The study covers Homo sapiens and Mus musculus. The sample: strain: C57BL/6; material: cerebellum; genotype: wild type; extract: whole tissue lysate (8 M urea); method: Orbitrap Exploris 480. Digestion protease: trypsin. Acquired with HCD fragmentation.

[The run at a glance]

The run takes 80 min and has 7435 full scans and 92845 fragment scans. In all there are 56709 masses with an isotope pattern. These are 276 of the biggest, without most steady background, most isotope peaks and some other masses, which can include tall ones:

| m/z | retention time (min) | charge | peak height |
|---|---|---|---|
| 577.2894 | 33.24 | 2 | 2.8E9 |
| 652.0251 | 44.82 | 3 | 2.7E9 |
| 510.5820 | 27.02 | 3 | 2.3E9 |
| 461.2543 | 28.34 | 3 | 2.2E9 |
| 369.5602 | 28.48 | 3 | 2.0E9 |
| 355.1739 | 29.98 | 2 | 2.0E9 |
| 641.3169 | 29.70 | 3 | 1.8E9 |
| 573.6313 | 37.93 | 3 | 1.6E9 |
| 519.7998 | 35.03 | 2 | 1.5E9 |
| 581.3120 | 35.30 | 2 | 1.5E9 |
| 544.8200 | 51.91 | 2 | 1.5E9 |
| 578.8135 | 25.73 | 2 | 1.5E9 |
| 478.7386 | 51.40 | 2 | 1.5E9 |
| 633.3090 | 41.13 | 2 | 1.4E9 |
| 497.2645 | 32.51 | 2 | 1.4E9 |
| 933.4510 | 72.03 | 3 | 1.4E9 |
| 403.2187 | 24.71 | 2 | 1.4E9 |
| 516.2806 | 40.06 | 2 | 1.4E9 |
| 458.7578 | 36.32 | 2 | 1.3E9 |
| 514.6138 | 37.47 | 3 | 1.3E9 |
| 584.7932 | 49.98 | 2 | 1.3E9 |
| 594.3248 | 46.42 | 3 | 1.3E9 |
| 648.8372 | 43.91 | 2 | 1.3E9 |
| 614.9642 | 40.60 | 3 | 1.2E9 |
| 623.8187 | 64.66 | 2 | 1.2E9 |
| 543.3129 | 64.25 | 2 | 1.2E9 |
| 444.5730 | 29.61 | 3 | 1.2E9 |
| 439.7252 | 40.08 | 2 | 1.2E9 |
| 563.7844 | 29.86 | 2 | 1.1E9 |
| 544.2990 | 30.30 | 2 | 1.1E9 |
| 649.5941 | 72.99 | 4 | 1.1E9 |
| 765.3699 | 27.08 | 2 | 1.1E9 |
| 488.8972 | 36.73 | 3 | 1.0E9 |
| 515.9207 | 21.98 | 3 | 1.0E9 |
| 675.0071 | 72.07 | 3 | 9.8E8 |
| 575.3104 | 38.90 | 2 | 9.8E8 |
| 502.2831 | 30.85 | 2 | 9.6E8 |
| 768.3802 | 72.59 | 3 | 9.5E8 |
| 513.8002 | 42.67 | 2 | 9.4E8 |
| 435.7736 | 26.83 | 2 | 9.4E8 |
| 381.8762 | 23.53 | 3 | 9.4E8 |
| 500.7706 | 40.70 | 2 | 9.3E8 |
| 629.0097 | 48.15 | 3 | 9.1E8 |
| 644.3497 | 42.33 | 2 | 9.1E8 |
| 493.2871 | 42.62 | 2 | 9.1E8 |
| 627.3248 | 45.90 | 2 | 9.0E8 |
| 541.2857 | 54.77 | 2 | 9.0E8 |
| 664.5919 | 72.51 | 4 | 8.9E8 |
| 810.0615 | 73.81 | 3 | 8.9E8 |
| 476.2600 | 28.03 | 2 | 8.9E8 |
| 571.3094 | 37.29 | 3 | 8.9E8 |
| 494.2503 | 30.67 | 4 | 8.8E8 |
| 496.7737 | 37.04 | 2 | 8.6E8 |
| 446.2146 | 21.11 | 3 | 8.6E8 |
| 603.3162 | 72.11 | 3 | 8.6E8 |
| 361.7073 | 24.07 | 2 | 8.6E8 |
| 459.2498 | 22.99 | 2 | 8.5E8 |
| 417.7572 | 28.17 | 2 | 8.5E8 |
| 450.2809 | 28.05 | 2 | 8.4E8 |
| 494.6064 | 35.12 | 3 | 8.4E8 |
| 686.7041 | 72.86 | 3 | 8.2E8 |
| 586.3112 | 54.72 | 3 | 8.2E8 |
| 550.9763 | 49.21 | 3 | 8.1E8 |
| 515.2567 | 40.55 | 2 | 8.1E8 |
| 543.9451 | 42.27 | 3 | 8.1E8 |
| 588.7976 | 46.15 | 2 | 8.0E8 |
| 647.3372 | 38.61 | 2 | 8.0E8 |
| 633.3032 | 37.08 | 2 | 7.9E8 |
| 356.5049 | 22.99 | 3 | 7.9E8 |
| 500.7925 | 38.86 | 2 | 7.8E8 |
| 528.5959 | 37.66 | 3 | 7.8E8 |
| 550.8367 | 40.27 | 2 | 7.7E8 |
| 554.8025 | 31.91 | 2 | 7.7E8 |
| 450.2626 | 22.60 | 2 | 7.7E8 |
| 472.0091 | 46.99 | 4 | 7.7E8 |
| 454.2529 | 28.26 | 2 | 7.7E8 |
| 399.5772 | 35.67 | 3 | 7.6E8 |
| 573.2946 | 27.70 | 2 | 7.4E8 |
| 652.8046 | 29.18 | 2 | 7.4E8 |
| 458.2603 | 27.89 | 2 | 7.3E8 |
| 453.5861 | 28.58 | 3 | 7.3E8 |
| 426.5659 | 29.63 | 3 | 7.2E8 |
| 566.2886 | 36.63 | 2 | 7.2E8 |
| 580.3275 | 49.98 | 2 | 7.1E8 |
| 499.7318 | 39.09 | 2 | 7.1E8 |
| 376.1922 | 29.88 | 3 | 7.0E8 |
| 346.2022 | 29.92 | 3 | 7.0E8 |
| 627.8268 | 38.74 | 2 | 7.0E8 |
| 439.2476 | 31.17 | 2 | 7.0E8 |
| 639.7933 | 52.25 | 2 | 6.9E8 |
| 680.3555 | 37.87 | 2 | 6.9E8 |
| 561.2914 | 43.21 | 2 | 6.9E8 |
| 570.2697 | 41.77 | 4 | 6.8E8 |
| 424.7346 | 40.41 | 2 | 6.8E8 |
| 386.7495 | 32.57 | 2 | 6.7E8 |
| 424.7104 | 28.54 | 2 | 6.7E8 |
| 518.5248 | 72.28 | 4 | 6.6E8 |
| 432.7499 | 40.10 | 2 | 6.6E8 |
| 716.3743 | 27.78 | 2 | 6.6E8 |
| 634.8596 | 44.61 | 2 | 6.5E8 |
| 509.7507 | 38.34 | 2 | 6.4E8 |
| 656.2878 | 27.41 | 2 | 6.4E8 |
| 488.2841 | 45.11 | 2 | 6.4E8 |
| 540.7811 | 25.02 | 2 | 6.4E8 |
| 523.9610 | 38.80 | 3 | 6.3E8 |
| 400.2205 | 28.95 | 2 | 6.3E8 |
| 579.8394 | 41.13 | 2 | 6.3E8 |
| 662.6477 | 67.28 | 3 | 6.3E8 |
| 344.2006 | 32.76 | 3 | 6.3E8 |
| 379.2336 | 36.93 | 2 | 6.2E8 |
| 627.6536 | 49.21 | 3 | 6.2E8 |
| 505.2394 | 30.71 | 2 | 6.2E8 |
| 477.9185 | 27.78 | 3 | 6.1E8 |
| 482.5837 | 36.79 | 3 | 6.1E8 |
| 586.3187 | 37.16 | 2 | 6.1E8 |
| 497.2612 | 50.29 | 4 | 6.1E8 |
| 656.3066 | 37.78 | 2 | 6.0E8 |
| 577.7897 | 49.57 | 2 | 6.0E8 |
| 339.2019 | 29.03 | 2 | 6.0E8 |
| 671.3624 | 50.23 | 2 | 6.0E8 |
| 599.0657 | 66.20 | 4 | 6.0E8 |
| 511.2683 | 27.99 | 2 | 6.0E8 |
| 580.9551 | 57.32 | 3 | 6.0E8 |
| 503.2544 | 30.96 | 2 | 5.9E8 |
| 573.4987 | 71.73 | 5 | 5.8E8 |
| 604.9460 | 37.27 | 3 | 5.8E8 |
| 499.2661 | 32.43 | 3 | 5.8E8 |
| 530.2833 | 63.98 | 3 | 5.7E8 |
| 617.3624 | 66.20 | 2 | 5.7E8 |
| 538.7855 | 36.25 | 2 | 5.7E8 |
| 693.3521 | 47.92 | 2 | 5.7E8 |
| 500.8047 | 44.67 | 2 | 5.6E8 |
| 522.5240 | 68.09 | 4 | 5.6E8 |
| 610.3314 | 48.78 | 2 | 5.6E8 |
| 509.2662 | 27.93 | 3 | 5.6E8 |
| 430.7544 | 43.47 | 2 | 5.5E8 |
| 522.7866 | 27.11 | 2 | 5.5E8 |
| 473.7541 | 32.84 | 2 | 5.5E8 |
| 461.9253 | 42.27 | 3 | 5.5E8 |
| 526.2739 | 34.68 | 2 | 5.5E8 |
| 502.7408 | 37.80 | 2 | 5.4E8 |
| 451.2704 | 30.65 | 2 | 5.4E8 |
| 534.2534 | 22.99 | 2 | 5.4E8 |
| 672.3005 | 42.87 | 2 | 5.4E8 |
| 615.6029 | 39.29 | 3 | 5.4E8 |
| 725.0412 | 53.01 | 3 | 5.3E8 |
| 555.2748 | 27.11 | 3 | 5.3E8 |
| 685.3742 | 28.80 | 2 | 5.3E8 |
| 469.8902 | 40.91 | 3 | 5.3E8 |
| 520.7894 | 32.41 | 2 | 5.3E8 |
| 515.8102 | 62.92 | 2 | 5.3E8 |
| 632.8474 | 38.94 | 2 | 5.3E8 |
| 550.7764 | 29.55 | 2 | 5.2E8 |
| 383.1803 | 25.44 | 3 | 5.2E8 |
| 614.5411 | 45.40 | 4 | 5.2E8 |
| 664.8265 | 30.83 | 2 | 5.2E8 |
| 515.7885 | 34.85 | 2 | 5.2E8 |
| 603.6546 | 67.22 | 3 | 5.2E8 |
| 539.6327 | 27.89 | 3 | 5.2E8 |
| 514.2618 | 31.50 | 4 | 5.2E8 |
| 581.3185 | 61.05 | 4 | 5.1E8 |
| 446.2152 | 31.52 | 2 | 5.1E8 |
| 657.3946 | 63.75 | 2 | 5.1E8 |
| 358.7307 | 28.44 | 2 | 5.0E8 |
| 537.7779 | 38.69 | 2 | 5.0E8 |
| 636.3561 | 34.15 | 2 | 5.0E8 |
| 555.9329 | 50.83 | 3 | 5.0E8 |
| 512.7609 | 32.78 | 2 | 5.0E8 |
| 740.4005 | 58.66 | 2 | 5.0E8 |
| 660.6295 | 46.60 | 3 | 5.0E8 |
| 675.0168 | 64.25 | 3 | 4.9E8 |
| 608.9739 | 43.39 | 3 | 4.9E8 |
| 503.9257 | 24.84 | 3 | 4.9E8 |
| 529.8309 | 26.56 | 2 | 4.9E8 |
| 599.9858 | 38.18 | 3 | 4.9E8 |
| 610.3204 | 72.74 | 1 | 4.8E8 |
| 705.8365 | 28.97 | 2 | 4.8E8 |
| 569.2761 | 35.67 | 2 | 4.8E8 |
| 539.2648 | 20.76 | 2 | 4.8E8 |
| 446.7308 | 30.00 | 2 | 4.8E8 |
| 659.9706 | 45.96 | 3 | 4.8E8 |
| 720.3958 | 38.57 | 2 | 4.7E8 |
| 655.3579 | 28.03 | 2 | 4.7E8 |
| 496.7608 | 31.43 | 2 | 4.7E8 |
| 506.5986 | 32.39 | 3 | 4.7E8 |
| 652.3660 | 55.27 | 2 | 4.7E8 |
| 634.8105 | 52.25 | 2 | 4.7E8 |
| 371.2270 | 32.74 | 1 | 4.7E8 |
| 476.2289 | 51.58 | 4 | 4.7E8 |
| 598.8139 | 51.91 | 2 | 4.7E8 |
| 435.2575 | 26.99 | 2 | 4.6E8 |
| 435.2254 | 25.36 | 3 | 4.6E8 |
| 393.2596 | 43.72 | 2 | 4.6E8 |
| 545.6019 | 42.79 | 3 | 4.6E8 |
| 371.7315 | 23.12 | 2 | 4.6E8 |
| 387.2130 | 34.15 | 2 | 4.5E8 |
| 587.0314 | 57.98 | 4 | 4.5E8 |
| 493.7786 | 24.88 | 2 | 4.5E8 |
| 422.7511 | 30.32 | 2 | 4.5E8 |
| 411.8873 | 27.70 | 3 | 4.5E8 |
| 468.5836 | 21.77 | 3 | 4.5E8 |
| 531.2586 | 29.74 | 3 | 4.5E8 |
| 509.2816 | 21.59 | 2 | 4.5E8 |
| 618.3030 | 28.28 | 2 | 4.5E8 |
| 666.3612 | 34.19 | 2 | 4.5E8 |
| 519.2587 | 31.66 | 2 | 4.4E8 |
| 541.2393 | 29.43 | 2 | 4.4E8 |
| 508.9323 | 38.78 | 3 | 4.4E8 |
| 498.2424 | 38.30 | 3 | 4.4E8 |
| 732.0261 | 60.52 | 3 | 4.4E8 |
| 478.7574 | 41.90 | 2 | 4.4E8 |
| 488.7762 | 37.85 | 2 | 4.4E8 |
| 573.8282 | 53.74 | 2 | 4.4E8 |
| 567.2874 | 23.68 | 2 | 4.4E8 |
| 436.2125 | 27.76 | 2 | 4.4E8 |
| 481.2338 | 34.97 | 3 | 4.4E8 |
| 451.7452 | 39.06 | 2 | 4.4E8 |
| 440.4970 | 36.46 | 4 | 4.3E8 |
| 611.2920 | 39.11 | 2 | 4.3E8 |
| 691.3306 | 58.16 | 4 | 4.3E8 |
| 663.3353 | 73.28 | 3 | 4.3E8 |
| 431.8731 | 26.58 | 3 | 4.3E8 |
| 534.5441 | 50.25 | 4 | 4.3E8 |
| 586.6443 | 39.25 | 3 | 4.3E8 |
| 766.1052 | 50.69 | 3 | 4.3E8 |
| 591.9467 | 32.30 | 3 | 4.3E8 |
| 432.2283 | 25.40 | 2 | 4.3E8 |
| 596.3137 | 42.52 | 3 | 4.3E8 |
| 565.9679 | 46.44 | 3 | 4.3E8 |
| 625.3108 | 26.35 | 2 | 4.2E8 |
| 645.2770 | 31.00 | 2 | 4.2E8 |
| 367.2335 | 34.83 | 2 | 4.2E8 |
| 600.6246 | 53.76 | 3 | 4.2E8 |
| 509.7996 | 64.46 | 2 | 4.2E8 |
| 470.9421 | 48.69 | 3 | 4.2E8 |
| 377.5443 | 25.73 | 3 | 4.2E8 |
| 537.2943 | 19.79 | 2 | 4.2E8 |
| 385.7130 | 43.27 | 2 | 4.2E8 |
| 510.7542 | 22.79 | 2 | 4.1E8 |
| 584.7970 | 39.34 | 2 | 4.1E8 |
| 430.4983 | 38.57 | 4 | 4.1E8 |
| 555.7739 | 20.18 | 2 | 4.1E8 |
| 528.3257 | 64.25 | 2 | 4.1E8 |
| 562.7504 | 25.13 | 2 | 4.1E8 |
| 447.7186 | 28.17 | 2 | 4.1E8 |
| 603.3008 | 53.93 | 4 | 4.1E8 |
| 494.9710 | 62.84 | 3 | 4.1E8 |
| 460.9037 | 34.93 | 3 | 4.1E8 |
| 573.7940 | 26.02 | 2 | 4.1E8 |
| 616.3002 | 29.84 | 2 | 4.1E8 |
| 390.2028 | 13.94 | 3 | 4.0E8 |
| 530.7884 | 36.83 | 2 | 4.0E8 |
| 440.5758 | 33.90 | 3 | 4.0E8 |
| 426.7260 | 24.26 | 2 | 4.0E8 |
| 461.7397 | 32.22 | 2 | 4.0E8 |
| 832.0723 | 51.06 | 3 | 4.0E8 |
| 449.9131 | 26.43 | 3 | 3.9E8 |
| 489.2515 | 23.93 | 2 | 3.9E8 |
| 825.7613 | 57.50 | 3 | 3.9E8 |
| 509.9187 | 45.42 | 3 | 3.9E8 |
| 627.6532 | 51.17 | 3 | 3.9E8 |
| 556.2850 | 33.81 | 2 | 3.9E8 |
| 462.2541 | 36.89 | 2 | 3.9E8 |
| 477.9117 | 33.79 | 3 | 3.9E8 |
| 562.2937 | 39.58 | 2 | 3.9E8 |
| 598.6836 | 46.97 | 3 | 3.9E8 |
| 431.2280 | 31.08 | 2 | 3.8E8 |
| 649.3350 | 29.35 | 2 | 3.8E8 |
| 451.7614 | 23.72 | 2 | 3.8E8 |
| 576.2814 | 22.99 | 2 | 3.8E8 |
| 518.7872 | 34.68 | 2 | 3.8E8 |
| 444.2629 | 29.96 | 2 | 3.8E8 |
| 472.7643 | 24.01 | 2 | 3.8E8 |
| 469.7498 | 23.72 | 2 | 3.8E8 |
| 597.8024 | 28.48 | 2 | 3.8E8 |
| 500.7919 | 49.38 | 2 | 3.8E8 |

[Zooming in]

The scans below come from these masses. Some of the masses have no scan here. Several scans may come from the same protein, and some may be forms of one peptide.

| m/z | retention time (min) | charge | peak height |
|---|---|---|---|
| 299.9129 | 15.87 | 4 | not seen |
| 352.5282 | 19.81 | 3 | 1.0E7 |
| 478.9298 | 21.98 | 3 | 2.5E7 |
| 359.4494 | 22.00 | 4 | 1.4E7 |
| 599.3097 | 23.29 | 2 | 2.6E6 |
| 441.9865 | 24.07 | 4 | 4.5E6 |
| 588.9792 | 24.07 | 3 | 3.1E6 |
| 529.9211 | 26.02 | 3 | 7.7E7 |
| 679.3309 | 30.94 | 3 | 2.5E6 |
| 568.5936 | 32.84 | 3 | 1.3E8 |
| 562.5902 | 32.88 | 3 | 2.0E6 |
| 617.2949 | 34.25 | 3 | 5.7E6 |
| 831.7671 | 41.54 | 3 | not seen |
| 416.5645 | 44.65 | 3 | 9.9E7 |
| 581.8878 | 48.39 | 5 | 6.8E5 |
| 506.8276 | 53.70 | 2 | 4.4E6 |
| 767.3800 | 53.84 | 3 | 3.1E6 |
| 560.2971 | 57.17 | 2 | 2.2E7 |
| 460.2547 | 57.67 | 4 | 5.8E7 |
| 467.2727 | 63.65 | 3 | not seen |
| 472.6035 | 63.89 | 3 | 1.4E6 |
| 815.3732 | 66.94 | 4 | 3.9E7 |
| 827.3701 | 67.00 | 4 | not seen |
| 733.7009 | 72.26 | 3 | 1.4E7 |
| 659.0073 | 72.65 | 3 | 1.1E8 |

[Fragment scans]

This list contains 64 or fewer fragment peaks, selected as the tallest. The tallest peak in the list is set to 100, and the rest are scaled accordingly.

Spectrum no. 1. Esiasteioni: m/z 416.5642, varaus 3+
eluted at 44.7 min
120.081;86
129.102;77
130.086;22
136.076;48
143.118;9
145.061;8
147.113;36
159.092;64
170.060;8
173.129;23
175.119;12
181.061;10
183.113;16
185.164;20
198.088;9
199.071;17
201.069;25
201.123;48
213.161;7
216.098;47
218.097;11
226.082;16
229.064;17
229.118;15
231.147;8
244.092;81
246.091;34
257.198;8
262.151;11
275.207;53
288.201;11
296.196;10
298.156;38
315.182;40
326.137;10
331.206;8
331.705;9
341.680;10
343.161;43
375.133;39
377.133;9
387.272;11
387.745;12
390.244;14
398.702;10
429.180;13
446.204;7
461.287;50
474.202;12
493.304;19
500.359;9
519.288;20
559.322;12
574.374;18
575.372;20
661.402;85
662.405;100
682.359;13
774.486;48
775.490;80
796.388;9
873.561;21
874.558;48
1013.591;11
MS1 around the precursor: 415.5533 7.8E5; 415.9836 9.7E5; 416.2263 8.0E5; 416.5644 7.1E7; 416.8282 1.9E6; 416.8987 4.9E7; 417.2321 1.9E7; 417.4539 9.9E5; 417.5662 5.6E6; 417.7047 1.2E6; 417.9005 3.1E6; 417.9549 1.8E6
Match: MNEVISLWKK 99%
Ions assigned:
129.102: y1-H2O
130.086: y1-NH3
147.113: y1
159.092: immonium W
218.097: a2
229.064: b2-NH3
231.147: y3++
246.091: b2
257.198: y2-H2O
275.207: y2
331.206: y5++
343.161: internal NEV
375.133: b3
387.745: y6++
446.204: a4
461.287: y3
474.202: b4
574.374: y4
661.402: y5
774.486: y6
873.561: y7

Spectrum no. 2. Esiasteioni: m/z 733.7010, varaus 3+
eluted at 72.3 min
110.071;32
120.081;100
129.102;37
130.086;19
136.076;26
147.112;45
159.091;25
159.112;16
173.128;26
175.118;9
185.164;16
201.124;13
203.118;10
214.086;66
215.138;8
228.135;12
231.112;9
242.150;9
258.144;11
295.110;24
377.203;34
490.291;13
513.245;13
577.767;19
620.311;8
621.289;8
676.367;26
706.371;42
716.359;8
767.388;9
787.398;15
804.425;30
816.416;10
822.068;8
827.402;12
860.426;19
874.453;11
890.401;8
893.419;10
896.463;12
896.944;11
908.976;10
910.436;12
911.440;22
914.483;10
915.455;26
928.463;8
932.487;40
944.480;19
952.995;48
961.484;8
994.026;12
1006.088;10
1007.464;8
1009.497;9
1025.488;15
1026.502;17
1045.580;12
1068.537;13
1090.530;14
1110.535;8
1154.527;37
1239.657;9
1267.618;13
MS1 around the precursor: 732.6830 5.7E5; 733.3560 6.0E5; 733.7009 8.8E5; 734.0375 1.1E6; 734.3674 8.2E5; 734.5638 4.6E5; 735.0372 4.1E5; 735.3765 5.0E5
Match: FM[+15.9949]LFREANELQQWITEK 99%
Ions assigned:
120.081: immonium F
129.102: y1-H2O
130.086: y1-NH3
147.112: y1
159.091: immonium W
215.138: internal IT
231.112: b2-CH4SO
242.150: internal LQ
258.144: y2-H2O
295.110: b2
377.203: y3
490.291: y4
513.245: b8++
577.767: b9++
676.367: y5
787.398: y6-NH3
804.425: y6
893.419: b7-H2O
896.463: y14++
911.440: b7
914.483: y7-H2O
915.455: y7-NH3
932.487: y7
944.480: y15-NH3++
952.995: y15++
961.484: b8-CH4SO
1007.464: b8-H2O
1025.488: b8
1026.502: y16++
1045.580: y8
1090.530: b9-CH4SO
1154.527: b9
1267.618: b10

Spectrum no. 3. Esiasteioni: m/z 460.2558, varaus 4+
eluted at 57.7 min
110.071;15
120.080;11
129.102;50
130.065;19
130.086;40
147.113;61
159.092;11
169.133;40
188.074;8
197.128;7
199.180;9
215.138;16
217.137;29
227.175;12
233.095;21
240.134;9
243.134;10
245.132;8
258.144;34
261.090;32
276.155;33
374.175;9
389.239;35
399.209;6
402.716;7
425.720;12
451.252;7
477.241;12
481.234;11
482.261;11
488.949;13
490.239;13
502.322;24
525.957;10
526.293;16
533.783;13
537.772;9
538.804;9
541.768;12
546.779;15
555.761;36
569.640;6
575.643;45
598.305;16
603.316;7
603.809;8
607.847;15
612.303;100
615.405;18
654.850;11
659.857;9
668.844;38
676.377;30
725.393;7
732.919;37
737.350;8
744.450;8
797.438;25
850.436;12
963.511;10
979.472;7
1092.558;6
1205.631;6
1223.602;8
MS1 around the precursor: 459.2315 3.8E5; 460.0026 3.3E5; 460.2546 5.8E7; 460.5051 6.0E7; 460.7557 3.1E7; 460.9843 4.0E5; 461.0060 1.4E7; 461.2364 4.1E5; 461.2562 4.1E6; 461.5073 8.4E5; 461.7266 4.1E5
Match: LMELHRQWELLLEK 99%
Ions assigned:
110.071: immonium H
129.102: y1-H2O
130.086: y1-NH3
147.113: y1
159.092: immonium W
199.180: internal LL-CO
215.138: internal EL-CO
217.137: a2
227.175: internal LL
233.095: internal ME-CO
243.134: internal EL
245.132: b2
258.144: y2-H2O
261.090: internal ME
276.155: y2
374.175: b3
389.239: y3
451.252: y10+++
488.949: y11+++
502.322: y4
575.643: y13+++
607.847: y9++
612.303: b9++
615.405: y5
668.844: b10++
676.377: y10++
725.393: b11++
732.919: y11++
744.450: y6
797.438: y12++
1223.602: b9

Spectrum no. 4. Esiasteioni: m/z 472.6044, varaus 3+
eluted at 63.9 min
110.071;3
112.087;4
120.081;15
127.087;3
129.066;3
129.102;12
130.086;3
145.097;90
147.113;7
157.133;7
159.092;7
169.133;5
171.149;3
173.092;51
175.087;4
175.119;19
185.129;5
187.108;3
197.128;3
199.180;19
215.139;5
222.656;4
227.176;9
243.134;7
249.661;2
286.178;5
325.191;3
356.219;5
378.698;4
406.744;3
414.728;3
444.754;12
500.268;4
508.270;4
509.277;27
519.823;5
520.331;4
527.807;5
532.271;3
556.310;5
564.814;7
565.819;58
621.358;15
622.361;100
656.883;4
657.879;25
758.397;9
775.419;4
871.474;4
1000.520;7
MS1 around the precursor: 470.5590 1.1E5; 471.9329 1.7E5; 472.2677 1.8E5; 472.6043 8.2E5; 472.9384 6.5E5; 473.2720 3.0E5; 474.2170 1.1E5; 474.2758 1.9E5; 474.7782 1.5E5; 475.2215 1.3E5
Match: TALLELW[+15.9949]ELRR 75%
Ions assigned:
112.087: immonium R-NH3
145.097: a2
157.133: internal AL-CO
159.092: immonium W
173.092: b2
175.119: y1
185.129: internal AL
199.180: internal LL-CO
215.139: internal LE-CO
222.656: y3++
227.176: internal LL
243.134: internal LE
286.178: b3
356.219: internal LLE
444.754: y6++
500.268: y7-H2O++
509.277: y7++
565.819: y8++
622.361: y9++
657.879: y10++
758.397: y5-NH3
775.419: y5
871.474: y6-NH3
1000.520: y7-NH3

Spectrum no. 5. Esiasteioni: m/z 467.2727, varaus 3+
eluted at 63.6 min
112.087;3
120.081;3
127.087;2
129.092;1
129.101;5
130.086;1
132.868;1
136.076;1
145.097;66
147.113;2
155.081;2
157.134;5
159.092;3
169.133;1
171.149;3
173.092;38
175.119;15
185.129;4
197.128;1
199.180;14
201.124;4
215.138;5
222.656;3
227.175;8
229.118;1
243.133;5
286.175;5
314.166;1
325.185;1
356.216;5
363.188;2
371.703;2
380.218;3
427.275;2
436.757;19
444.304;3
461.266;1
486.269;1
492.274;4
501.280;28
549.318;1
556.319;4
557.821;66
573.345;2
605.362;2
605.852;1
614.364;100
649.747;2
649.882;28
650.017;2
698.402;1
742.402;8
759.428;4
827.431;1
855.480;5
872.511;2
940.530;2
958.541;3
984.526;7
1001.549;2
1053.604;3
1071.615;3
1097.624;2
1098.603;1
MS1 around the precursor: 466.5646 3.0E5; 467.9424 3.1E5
Match: TALLELWELRR 99%
Ions assigned:
112.087: immonium R-NH3
145.097: a2
155.081: b2-H2O
157.134: internal AL-CO
159.092: immonium W
173.092: b2
175.119: y1
185.129: internal AL
199.180: internal LL-CO
215.138: internal LE-CO
222.656: y3++
227.175: internal LL
243.133: internal LE
286.175: b3
356.216: internal LLE
371.703: y5-NH3++
380.218: y5++
427.275: y3-NH3
436.757: y6++
444.304: y3
461.266: prec-H2O+++
492.274: y7-H2O++
501.280: y7++
556.319: y4-NH3
557.821: y8++
573.345: y4
605.362: y9-H2O++
605.852: y9-NH3++
614.364: y9++
649.882: y10++
742.402: y5-NH3
759.428: y5
855.480: y6-NH3
872.511: y6
984.526: y7-NH3
1001.549: y7

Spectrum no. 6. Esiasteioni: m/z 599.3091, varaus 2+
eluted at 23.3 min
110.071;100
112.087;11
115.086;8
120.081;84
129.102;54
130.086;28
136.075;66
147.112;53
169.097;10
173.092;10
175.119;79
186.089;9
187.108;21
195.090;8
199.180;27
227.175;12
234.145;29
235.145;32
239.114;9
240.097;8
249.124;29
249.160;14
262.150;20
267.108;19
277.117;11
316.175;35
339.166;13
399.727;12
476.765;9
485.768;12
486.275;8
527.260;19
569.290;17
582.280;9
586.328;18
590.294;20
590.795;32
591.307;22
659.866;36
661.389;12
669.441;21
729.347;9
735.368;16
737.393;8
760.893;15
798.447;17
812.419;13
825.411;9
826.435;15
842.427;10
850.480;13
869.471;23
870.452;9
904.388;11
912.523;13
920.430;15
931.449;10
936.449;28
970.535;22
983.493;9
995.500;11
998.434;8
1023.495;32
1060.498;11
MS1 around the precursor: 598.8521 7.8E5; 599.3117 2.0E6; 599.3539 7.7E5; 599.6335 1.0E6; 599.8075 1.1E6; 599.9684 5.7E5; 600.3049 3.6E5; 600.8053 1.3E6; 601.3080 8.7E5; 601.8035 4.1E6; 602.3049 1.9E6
Match: [-17.0265]-QQVLDRYHR 90%
Ions assigned:
110.071: immonium H
112.087: immonium R-NH3
136.075: immonium Y
175.119: y1
240.097: b2
316.175: y4++
339.166: b3
590.795: prec-NH3++
729.347: y5-NH3
842.427: y6-NH3
995.500: a8
1023.495: b8

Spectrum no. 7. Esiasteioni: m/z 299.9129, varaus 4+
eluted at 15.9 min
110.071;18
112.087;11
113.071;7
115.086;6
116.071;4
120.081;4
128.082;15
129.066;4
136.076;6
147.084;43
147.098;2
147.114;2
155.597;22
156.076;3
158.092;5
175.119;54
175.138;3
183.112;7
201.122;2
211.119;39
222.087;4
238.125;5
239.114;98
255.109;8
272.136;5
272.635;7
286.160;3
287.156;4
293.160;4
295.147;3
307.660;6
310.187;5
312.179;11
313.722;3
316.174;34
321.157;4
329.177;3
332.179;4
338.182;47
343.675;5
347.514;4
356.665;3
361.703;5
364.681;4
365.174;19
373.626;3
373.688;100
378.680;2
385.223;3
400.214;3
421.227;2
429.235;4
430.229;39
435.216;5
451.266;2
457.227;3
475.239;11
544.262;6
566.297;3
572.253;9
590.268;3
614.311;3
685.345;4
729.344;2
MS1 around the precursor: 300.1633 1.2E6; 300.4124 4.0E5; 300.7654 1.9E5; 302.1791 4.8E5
Match: unknown

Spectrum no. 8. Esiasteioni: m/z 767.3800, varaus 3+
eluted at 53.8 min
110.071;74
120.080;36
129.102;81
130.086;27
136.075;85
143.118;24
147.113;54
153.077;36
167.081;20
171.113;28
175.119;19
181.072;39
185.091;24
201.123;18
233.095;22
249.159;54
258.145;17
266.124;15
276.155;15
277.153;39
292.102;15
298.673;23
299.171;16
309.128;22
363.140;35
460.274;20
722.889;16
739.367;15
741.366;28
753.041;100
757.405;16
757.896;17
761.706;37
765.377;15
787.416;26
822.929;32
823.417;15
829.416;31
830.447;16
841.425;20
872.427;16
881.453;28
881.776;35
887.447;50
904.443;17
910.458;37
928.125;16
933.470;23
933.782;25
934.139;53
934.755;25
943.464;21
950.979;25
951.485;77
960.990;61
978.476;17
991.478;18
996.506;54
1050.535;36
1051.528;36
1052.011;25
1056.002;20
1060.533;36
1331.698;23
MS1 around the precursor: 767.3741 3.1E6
Match: [+43.0058]-HQAFEAELSANQSRIDALEK 85%
Ions assigned:
110.071: immonium H
120.080: immonium F
129.102: y1-H2O
130.086: y1-NH3
147.113: y1
153.077: a1
181.072: b1
258.145: y2-H2O
276.155: y2
292.102: b2-NH3
309.128: b2
363.140: b3-NH3
460.274: y4
722.889: y13++
761.706: prec-NH3+++
787.416: y14++
822.929: y15++
887.447: y16++
960.990: y17++
996.506: y18++
1051.528: y19-H2O++
1052.011: y19-NH3++
1060.533: y19++
1331.698: y12

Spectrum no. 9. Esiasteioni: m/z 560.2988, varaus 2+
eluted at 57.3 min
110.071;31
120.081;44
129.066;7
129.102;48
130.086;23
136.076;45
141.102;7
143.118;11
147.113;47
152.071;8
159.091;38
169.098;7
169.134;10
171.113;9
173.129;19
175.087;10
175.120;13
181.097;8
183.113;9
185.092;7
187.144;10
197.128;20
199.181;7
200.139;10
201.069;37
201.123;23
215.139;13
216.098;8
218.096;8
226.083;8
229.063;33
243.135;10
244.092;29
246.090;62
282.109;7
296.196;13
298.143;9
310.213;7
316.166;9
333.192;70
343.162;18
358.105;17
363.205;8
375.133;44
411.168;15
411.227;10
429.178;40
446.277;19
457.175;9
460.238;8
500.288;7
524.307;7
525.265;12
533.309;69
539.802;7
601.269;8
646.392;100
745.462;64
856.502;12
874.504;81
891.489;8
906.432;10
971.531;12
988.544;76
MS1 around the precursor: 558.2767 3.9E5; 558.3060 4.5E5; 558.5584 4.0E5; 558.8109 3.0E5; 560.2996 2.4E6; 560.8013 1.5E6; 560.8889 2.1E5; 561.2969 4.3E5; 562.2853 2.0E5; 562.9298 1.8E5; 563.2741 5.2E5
Relative to scan 1, the neutral mass is about 128.09 Da lighter. Shared peaks include scan 1's b2, b3 and y1. Moved by the same mass: that scan's y3 to 333.192 (y2 here), y4 to 446.277 (y3 here), y5 to 533.309 (y4 here), y6 to 646.392 (y5 here), y7 to 745.462 (y6 here).
Match: MNEVISLWK 99%
Ions assigned:
129.102: y1-H2O
130.086: y1-NH3
147.113: y1
159.091: immonium W
173.129: internal IS-CO
183.113: internal IS-H2O
201.123: internal IS
216.098: internal NE-CO
218.096: a2
226.083: internal NE-H2O
229.063: b2-NH3
244.092: internal NE
246.090: b2
316.166: y2-NH3
333.192: y2
343.162: internal NEV
358.105: b3-NH3
375.133: b3
446.277: y3
457.175: b4-NH3
500.288: internal ISLW
533.309: y4
646.392: y5
745.462: y6
874.504: y7
988.544: y8

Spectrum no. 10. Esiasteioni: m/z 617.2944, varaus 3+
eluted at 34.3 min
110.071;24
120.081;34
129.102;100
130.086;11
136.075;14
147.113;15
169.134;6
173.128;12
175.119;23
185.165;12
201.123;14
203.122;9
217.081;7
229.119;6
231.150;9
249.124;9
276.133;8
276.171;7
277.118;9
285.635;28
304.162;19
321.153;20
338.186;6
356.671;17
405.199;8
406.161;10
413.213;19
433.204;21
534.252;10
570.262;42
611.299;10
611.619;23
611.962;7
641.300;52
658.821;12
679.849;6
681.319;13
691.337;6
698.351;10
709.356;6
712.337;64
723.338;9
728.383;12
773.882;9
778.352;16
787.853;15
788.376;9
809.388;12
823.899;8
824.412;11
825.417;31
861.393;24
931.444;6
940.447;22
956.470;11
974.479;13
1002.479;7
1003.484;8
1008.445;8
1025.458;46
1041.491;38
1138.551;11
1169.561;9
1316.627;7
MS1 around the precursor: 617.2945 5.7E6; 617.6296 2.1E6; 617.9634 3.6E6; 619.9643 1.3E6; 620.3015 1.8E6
Match: KFEEFQTDLAAHEER 99%
Ions assigned:
110.071: immonium H
120.081: immonium F
175.119: y1
201.123: internal DL-CO
217.081: internal TD
229.119: internal DL
276.133: internal FQ
276.171: b2
277.118: y4-NH3++
285.635: y4++
304.162: y2
321.153: y5++
356.671: y6++
405.199: b6++
406.161: internal FEE
413.213: y7++
433.204: y3
534.252: b4
570.262: y4
611.299: prec-H2O+++
611.619: prec-NH3+++
641.300: y5
658.821: y11++
681.319: b5
712.337: y6
723.338: y12++
787.853: y13++
809.388: b6
825.417: y7
861.393: y14++
940.447: y8
1008.445: b8-NH3
1025.458: b8
1041.491: y9
1138.551: b9
1169.561: y10
1316.627: y11

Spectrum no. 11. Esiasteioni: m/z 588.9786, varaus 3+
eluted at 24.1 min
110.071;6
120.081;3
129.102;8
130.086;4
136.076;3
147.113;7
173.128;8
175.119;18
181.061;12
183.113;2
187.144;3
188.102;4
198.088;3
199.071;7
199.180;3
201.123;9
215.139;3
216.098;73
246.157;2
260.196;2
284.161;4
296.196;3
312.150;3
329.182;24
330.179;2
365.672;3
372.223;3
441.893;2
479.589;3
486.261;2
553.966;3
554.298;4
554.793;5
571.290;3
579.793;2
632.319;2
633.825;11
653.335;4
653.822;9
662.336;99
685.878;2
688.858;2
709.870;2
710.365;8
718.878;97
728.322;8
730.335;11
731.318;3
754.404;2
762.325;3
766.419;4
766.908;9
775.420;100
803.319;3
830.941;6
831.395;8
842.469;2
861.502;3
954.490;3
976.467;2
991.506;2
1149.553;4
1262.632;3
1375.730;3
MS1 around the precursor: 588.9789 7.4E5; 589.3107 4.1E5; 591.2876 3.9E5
Match: SQLLGSAHEVQRFHR 99%
Ions assigned:
110.071: immonium H
120.081: immonium F
175.119: y1
188.102: a2
198.088: b2-H2O
199.071: b2-NH3
216.098: b2
329.182: b3
479.589: y12+++
486.261: y7++
554.793: y8++
633.825: y10++
653.335: y11-H2O++
653.822: y11-NH3++
662.336: y11++
709.870: y12-H2O++
710.365: y12-NH3++
718.878: y12++
766.419: y13-H2O++
766.908: y13-NH3++
775.420: y13++
830.941: y14-NH3++
842.469: y6
954.490: y7-NH3

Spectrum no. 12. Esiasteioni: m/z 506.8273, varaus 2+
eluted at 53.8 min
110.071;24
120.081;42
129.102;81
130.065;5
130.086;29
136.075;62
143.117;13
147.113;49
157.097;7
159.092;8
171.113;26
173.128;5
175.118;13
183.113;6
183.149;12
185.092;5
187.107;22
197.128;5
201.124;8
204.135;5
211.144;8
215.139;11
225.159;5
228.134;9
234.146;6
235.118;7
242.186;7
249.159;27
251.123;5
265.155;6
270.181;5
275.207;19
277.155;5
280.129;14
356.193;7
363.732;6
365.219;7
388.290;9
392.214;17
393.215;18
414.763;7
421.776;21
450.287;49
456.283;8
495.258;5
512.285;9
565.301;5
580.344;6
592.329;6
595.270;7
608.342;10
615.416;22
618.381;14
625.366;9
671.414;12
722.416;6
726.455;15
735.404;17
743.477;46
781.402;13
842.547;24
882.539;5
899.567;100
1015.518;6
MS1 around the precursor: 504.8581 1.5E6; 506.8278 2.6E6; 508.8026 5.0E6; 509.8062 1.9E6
Match: IGVQNLLKK 99%
Ions assigned:
129.102: y1-H2O
130.086: y1-NH3
143.117: a2
147.113: y1
157.097: internal GV
171.113: b2
228.134: internal VQ
242.186: a3
270.181: b3
275.207: y2
356.193: internal QNL
363.732: y6-NH3++
388.290: y3
421.776: y7++
450.287: y8++
495.258: b5-NH3
512.285: b5
608.342: b6-NH3
615.416: y5
625.366: b6
726.455: y6-NH3
743.477: y6
842.547: y7
882.539: y8-NH3
899.567: y8

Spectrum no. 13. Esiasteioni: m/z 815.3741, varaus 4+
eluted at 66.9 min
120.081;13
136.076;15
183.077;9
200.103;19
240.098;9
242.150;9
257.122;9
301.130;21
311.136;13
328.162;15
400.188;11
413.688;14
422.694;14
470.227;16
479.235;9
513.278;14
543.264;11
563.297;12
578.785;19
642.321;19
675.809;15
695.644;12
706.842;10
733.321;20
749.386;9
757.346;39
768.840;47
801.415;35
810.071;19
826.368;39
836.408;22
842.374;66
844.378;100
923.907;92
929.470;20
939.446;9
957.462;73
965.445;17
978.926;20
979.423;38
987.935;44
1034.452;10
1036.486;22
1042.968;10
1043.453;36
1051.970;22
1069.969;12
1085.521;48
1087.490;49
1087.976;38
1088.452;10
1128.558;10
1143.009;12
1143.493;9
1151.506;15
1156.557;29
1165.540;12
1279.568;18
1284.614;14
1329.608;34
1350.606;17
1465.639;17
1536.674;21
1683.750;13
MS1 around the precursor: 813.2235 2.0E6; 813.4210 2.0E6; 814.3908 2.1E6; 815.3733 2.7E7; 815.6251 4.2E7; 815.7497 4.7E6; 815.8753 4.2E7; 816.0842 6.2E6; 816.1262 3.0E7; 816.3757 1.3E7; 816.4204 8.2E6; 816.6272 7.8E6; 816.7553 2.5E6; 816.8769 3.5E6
Match: RQDLEDSLQAQQYFADANEAESWMREK 99%
Ions assigned:
120.081: immonium F
136.076: immonium Y
200.103: internal QA
242.150: internal LQ
257.122: internal QQ
311.136: internal YF
328.162: internal QAQ
413.688: b7-H2O++
422.694: b7++
470.227: b8-H2O++
479.235: b8++
513.278: b4
543.264: b9++
563.297: y4
578.785: b10++
642.321: b5
675.809: y11++
706.842: b12++
733.321: y12++
757.346: b6
768.840: y13++
826.368: b7-H2O
836.408: y6
842.374: y14++
844.378: b7
923.907: y15++
929.470: a8
939.446: b8-H2O
957.462: b8
965.445: y7
978.926: y16-H2O++
979.423: y16-NH3++
987.935: y16++
1036.486: y8
1042.968: y17-H2O++
1043.453: y17-NH3++
1051.970: y17++
1085.521: b9
1087.490: y18++
1128.558: a10
1143.009: y19-NH3++
1151.506: y19++
1156.557: b10
1165.540: y9
1279.568: y10
1284.614: b11
1350.606: y11
1465.639: y12
1536.674: y13
1683.750: y14

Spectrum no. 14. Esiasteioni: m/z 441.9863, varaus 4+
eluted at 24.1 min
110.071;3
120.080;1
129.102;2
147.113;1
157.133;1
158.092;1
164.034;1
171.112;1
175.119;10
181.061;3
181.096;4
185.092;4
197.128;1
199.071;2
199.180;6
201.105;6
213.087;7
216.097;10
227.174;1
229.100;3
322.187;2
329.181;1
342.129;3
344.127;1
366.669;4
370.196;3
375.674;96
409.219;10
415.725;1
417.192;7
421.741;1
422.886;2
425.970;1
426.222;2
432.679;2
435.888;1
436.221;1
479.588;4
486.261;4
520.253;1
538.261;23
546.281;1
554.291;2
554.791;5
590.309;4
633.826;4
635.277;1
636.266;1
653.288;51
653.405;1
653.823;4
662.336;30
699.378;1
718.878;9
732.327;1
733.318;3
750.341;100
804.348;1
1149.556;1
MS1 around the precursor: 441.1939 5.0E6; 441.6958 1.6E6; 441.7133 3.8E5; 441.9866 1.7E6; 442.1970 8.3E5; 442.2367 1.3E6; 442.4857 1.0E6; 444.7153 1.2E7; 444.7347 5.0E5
Same neutral mass as scan 11, in a different charge state and at about the same time. Shared peaks include that scan's b3, y1, y7++, y8++, y10++, y11++, y12++ and y12+++.
Match: SQLLGSAHEVQRFHR 99%
Ions assigned:
110.071: immonium H
120.080: immonium F
158.092: y1-NH3
175.119: y1
199.071: b2-NH3
216.097: b2
329.181: b3
370.196: y8+++
421.741: y6++
422.886: y10+++
479.588: y12+++
486.261: y7++
546.281: y8-NH3++
554.791: y8++
590.309: y9++
633.826: y10++
653.823: y11-NH3++
662.336: y11++
718.878: y12++
Probable second peptide in the scan: MPDESFR (2+, m/z 441.19): b2 229.100, y2 322.187, b3 344.127, y3 409.219, y4 538.261, y5 653.288, y6 750.341

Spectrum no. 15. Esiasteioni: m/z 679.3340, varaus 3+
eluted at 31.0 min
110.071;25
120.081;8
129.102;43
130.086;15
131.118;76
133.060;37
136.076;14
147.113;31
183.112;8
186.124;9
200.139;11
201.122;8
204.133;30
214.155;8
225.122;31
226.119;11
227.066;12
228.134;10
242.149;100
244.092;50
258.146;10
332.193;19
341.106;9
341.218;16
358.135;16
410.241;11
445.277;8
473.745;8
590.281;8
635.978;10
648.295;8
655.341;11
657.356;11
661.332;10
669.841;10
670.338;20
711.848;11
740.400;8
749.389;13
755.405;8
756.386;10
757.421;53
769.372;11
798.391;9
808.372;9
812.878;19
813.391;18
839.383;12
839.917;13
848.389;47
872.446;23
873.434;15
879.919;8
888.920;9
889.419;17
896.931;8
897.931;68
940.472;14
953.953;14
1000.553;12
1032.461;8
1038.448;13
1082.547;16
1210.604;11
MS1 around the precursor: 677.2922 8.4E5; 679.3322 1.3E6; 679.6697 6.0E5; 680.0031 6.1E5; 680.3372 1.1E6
Match: unknown

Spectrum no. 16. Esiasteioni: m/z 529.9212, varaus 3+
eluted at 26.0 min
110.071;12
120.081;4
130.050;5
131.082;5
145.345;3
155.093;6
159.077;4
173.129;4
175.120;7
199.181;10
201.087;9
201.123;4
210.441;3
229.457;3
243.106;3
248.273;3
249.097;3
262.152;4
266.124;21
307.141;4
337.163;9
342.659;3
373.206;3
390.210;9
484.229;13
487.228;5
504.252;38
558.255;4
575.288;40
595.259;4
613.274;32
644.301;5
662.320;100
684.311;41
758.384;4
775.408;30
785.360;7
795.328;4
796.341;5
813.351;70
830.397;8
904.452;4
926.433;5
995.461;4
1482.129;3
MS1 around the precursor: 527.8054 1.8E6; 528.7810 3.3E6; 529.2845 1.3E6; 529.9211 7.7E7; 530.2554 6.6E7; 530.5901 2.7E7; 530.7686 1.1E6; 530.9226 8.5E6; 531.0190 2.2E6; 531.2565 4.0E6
Match: HQAFEAELSANQSR 99%
Ions assigned:
110.071: immonium H
120.081: immonium F
131.082: internal SA-CO
159.077: internal SA
173.129: internal LS-CO
175.120: y1
201.087: internal EA
201.123: internal LS
249.097: b2-NH3
262.152: y2
266.124: b2
307.141: b5++
337.163: b3
342.659: b6++
390.210: y3
484.229: b4
487.228: y4-NH3
504.252: y4
558.255: y5-NH3
575.288: y5
595.259: b5-H2O
613.274: b5
662.320: y6
684.311: b6
758.384: y7-NH3
775.408: y7
785.360: a7
813.351: b7
904.452: y8
926.433: b8
995.461: b9-H2O

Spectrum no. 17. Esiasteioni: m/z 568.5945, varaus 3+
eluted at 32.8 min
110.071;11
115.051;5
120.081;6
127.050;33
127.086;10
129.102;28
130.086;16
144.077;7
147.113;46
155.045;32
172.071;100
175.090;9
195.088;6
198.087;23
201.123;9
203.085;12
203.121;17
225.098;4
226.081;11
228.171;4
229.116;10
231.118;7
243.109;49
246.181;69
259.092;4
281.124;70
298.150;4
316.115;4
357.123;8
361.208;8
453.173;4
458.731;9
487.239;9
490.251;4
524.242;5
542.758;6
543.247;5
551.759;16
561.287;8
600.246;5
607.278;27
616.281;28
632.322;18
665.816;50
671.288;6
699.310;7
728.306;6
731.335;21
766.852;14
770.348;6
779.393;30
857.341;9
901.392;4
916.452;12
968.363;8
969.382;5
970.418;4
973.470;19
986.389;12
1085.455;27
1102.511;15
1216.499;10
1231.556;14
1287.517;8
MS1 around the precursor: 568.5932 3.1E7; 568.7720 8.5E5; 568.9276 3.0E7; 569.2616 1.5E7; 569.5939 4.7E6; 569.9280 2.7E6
Match: GNAMVEEGHFAAEDVK 99%
Ions assigned:
110.071: immonium H
120.081: immonium F
129.102: y1-H2O
130.086: y1-NH3
144.077: a2
147.113: y1
155.045: b2-NH3
172.071: b2
175.090: internal AM-CO
195.088: internal GH
201.123: internal VE-CO
203.085: internal AM
203.121: internal MV-CO
225.098: b3-H2O
226.081: b3-NH3
228.171: y2-H2O
229.116: internal VE
231.118: internal MV
243.109: b3
246.181: y2
259.092: internal EE
316.115: internal EEG
357.123: b4-NH3
361.208: y3
453.173: internal EEGH
458.731: y8++
487.239: y9++
490.251: y4
542.758: y10-H2O++
543.247: y10-NH3++
551.759: y10++
561.287: y5
607.278: y11-H2O++
616.281: y11++
632.322: y6
665.816: y12++
731.335: y13++
766.852: y14++
779.393: y7
916.452: y8
973.470: y9
1102.511: y10
1231.556: y11

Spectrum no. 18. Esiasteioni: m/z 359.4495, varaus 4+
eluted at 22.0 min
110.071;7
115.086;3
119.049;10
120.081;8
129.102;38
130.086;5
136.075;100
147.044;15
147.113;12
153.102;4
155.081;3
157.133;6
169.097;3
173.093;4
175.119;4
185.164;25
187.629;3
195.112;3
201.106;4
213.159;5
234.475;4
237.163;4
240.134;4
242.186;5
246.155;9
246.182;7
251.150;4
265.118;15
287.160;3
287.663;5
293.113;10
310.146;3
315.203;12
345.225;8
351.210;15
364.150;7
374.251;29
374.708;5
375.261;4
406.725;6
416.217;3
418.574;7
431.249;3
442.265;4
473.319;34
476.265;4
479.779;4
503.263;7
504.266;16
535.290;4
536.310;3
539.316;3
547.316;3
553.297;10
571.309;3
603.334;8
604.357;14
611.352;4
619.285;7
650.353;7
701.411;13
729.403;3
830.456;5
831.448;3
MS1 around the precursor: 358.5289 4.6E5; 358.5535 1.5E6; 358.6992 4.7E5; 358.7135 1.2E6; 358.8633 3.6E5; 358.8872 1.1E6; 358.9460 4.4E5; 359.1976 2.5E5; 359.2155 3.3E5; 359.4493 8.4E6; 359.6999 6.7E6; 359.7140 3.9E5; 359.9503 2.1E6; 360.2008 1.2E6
Match: YEALKEPMVARK 99%
Ions assigned:
129.102: y1-H2O
130.086: y1-NH3
136.075: immonium Y
147.113: y1
187.629: y3++
234.475: y6+++
237.163: y4++
242.186: internal LK
265.118: a2
293.113: b2
351.210: y6++
364.150: b3
374.251: y3
406.725: y7-H2O++
416.217: b7++
442.265: internal EALK
473.319: y4
479.779: y8++
604.357: y5
701.411: y6
830.456: y7

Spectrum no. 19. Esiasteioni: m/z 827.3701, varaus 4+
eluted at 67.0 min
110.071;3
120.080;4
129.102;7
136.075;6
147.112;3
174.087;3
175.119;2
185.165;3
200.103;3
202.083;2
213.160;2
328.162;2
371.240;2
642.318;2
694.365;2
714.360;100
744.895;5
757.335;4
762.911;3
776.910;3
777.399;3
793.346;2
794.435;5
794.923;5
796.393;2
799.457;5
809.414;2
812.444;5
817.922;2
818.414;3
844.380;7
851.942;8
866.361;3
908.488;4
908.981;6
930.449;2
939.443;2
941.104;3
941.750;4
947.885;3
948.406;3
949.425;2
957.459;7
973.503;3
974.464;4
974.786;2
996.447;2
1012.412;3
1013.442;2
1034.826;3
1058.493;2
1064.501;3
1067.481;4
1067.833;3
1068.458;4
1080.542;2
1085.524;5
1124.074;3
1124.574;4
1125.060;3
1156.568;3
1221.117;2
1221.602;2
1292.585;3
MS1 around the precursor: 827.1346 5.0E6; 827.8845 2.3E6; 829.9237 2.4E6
Match: RQDLEDSLQAQQYFADANEAESW[+31.9898]M[+15.9949]REK 35%
Ions assigned:
120.080: immonium F
129.102: y1-H2O
136.075: immonium Y
147.112: y1
642.318: b5
757.335: b6
844.380: b7
866.361: y14++
939.443: b8-H2O
947.885: y15++
957.459: b8
1013.442: y7
1085.524: b9
1156.568: b10

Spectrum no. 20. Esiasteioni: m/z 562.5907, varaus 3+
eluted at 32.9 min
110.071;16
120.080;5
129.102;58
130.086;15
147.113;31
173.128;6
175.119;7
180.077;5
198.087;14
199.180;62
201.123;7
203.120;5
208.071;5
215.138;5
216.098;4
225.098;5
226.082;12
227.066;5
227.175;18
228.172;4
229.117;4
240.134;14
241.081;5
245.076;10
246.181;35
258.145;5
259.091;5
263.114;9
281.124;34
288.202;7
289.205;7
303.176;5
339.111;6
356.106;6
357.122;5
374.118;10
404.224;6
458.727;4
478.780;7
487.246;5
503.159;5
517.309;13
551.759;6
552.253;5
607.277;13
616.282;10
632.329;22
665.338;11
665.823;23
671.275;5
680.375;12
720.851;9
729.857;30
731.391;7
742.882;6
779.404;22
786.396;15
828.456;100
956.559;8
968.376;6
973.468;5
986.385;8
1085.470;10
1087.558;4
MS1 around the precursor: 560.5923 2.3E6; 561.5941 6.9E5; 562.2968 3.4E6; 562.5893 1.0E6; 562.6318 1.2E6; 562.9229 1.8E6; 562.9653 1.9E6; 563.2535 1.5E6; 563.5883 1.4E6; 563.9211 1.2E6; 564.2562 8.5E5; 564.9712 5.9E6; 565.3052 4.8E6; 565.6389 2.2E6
Match: not identified

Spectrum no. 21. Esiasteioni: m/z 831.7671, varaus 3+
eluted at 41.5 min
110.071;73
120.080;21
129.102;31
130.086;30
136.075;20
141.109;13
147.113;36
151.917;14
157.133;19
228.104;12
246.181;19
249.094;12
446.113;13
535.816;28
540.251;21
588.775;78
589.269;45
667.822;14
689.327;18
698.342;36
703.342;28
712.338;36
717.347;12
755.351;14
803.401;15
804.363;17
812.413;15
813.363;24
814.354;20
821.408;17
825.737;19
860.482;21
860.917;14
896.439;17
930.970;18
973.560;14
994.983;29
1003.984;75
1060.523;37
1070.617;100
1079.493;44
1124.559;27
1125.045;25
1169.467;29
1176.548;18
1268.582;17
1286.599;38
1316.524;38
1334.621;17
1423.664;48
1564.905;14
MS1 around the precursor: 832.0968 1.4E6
Match: ALCAEADRLQQSHPLSASQIQVK 90%
Ions assigned:
110.071: immonium H
129.102: y1-H2O
130.086: y1-NH3
147.113: y1
157.133: a2
246.181: y2
535.816: y10++
703.342: b13-H2O++
712.338: b13++
813.363: b8-NH3
860.482: y8
860.917: b16++
896.439: b17++
973.560: y9
994.983: b19-H2O++
1003.984: b19++
1060.523: b20++
1070.617: y10
1124.559: b21++
1268.582: b12-H2O
1286.599: b12
1423.664: b13

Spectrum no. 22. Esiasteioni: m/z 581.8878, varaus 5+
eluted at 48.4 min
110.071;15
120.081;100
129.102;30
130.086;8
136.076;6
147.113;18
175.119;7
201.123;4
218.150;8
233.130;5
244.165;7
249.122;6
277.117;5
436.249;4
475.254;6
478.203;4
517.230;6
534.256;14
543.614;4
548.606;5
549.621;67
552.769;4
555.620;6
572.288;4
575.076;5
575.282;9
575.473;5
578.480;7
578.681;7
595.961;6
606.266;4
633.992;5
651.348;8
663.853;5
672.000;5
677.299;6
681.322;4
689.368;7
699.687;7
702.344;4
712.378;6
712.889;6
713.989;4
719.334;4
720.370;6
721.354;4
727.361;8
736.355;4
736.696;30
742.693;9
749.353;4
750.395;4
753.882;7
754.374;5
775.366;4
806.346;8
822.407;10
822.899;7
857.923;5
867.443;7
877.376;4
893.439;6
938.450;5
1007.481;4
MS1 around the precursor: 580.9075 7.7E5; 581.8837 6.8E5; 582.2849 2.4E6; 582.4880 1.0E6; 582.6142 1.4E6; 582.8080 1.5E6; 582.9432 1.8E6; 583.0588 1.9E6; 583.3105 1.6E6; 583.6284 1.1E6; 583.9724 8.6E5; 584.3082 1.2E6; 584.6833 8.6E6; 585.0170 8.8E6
Match: KFEEFQT[-18.0106]DLAAHEERVNEVSQFAAK 60% / KFEEFQTD[-18.0106]LAAHEERVNEVSQFAAK 25%
Positional isomers that this scan does not fully resolve.
Ions assigned (top candidate):
110.071: immonium H
120.081: immonium F
129.102: y1-H2O
130.086: y1-NH3
147.113: y1
201.123: y2-NH3
218.150: y2
249.122: internal FE-CO
277.117: internal FE
436.249: y4
517.230: b4-NH3
534.256: b4
548.606: y14+++
572.288: y15+++
578.480: prec-NH3^5
578.681: prec-NH3^5 M+1
595.961: y16+++
651.348: y6
672.000: y18+++
681.322: b5
689.368: y12++
699.687: y19+++
719.334: b18+++
753.882: y13++
822.407: y14++
857.923: y15++
893.439: y16++

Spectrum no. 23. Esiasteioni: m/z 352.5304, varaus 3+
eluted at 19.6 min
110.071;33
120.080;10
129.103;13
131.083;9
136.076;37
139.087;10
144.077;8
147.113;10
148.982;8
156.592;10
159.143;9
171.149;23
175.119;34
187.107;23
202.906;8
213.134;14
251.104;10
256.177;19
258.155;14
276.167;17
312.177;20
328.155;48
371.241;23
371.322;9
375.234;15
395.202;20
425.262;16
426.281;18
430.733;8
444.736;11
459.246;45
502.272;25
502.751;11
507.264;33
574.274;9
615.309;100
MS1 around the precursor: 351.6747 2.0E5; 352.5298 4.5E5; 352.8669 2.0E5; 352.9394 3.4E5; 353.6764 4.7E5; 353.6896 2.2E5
Match: TRLMELHR 98%
Ions assigned:
110.071: immonium H
156.592: y2++
175.119: y1
213.134: y3++
258.155: b2
312.177: y2
371.241: b3
425.262: y3
502.272: b4

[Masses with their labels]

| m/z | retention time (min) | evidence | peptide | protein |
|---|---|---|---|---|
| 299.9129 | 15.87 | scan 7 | unlabelled | - |
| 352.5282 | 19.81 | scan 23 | TRLMELHR | Sptan1 |
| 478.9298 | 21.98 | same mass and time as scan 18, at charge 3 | YEALKEPMVARK | Sptan1 |
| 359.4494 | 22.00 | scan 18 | YEALKEPMVARK | Sptan1 |
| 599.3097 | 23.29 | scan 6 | [-17.0265]-QQVLDRYHR | Sptan1 |
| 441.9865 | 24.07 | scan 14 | SQLLGSAHEVQRFHR | Sptan1 |
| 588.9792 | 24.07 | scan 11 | SQLLGSAHEVQRFHR | Sptan1 |
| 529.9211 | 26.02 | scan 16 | HQAFEAELSANQSR | Sptan1 |
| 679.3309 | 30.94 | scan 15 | unlabelled | - |
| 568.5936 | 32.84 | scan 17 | GNAMVEEGHFAAEDVK | Sptan1 |
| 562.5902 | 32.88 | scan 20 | unlabelled | - |
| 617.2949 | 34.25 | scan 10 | KFEEFQTDLAAHEER | Sptan1 |
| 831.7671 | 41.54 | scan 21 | ALCAEADRLQQSHPLSASQIQVK | Sptan1 |
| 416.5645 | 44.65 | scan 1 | MNEVISLWKK | Sptan1 |
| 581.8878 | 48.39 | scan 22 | KFEEFQT[-18.0106]DLAAHEERVNEVSQFAAK (site uncertain) | Sptan1 |
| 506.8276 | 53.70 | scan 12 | IGVQNLLKK | Sptan1 |
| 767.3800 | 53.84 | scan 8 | [+43.0058]-HQAFEAELSANQSRIDALEK | Sptan1 |
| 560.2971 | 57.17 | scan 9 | MNEVISLWK | Sptan1 |
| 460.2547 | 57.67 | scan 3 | LMELHRQWELLLEK | Sptan1 |
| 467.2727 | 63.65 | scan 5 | TALLELWELRR | Sptan1 |
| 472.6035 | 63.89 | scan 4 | TALLELW[+15.9949]ELRR (uncertain) | Sptan1, if the peptide is right |
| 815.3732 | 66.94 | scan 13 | RQDLEDSLQAQQYFADANEAESWMREK | Sptan1 |
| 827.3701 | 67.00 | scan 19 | RQDLEDSLQAQQYFADANEAESW[+31.9898]M[+15.9949]REK (only a guess) | Sptan1, if the peptide is right |
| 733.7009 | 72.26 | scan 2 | FM[+15.9949]LFREANELQQWITEK | Sptan1 |
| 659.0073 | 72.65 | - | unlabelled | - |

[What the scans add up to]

- Scans 1, 2, 3, 5, 6, 8, 9, 10, 11, 12, 13, 14, 16, 17, 18, 21, 22 and 23: 17 peptides of Spectrin alpha chain, non-erythrocytic 1 (Sptan1, P16546). These scans cover residues 20-28, 122-137, 190-214, 313-335, 450-460, 614-633, 653-662, 766-777, 817-825, 847-862, 883-909, 1094-1110 and 1226-1240 of its 2472 residues. Scans 4 and 19 may belong here too.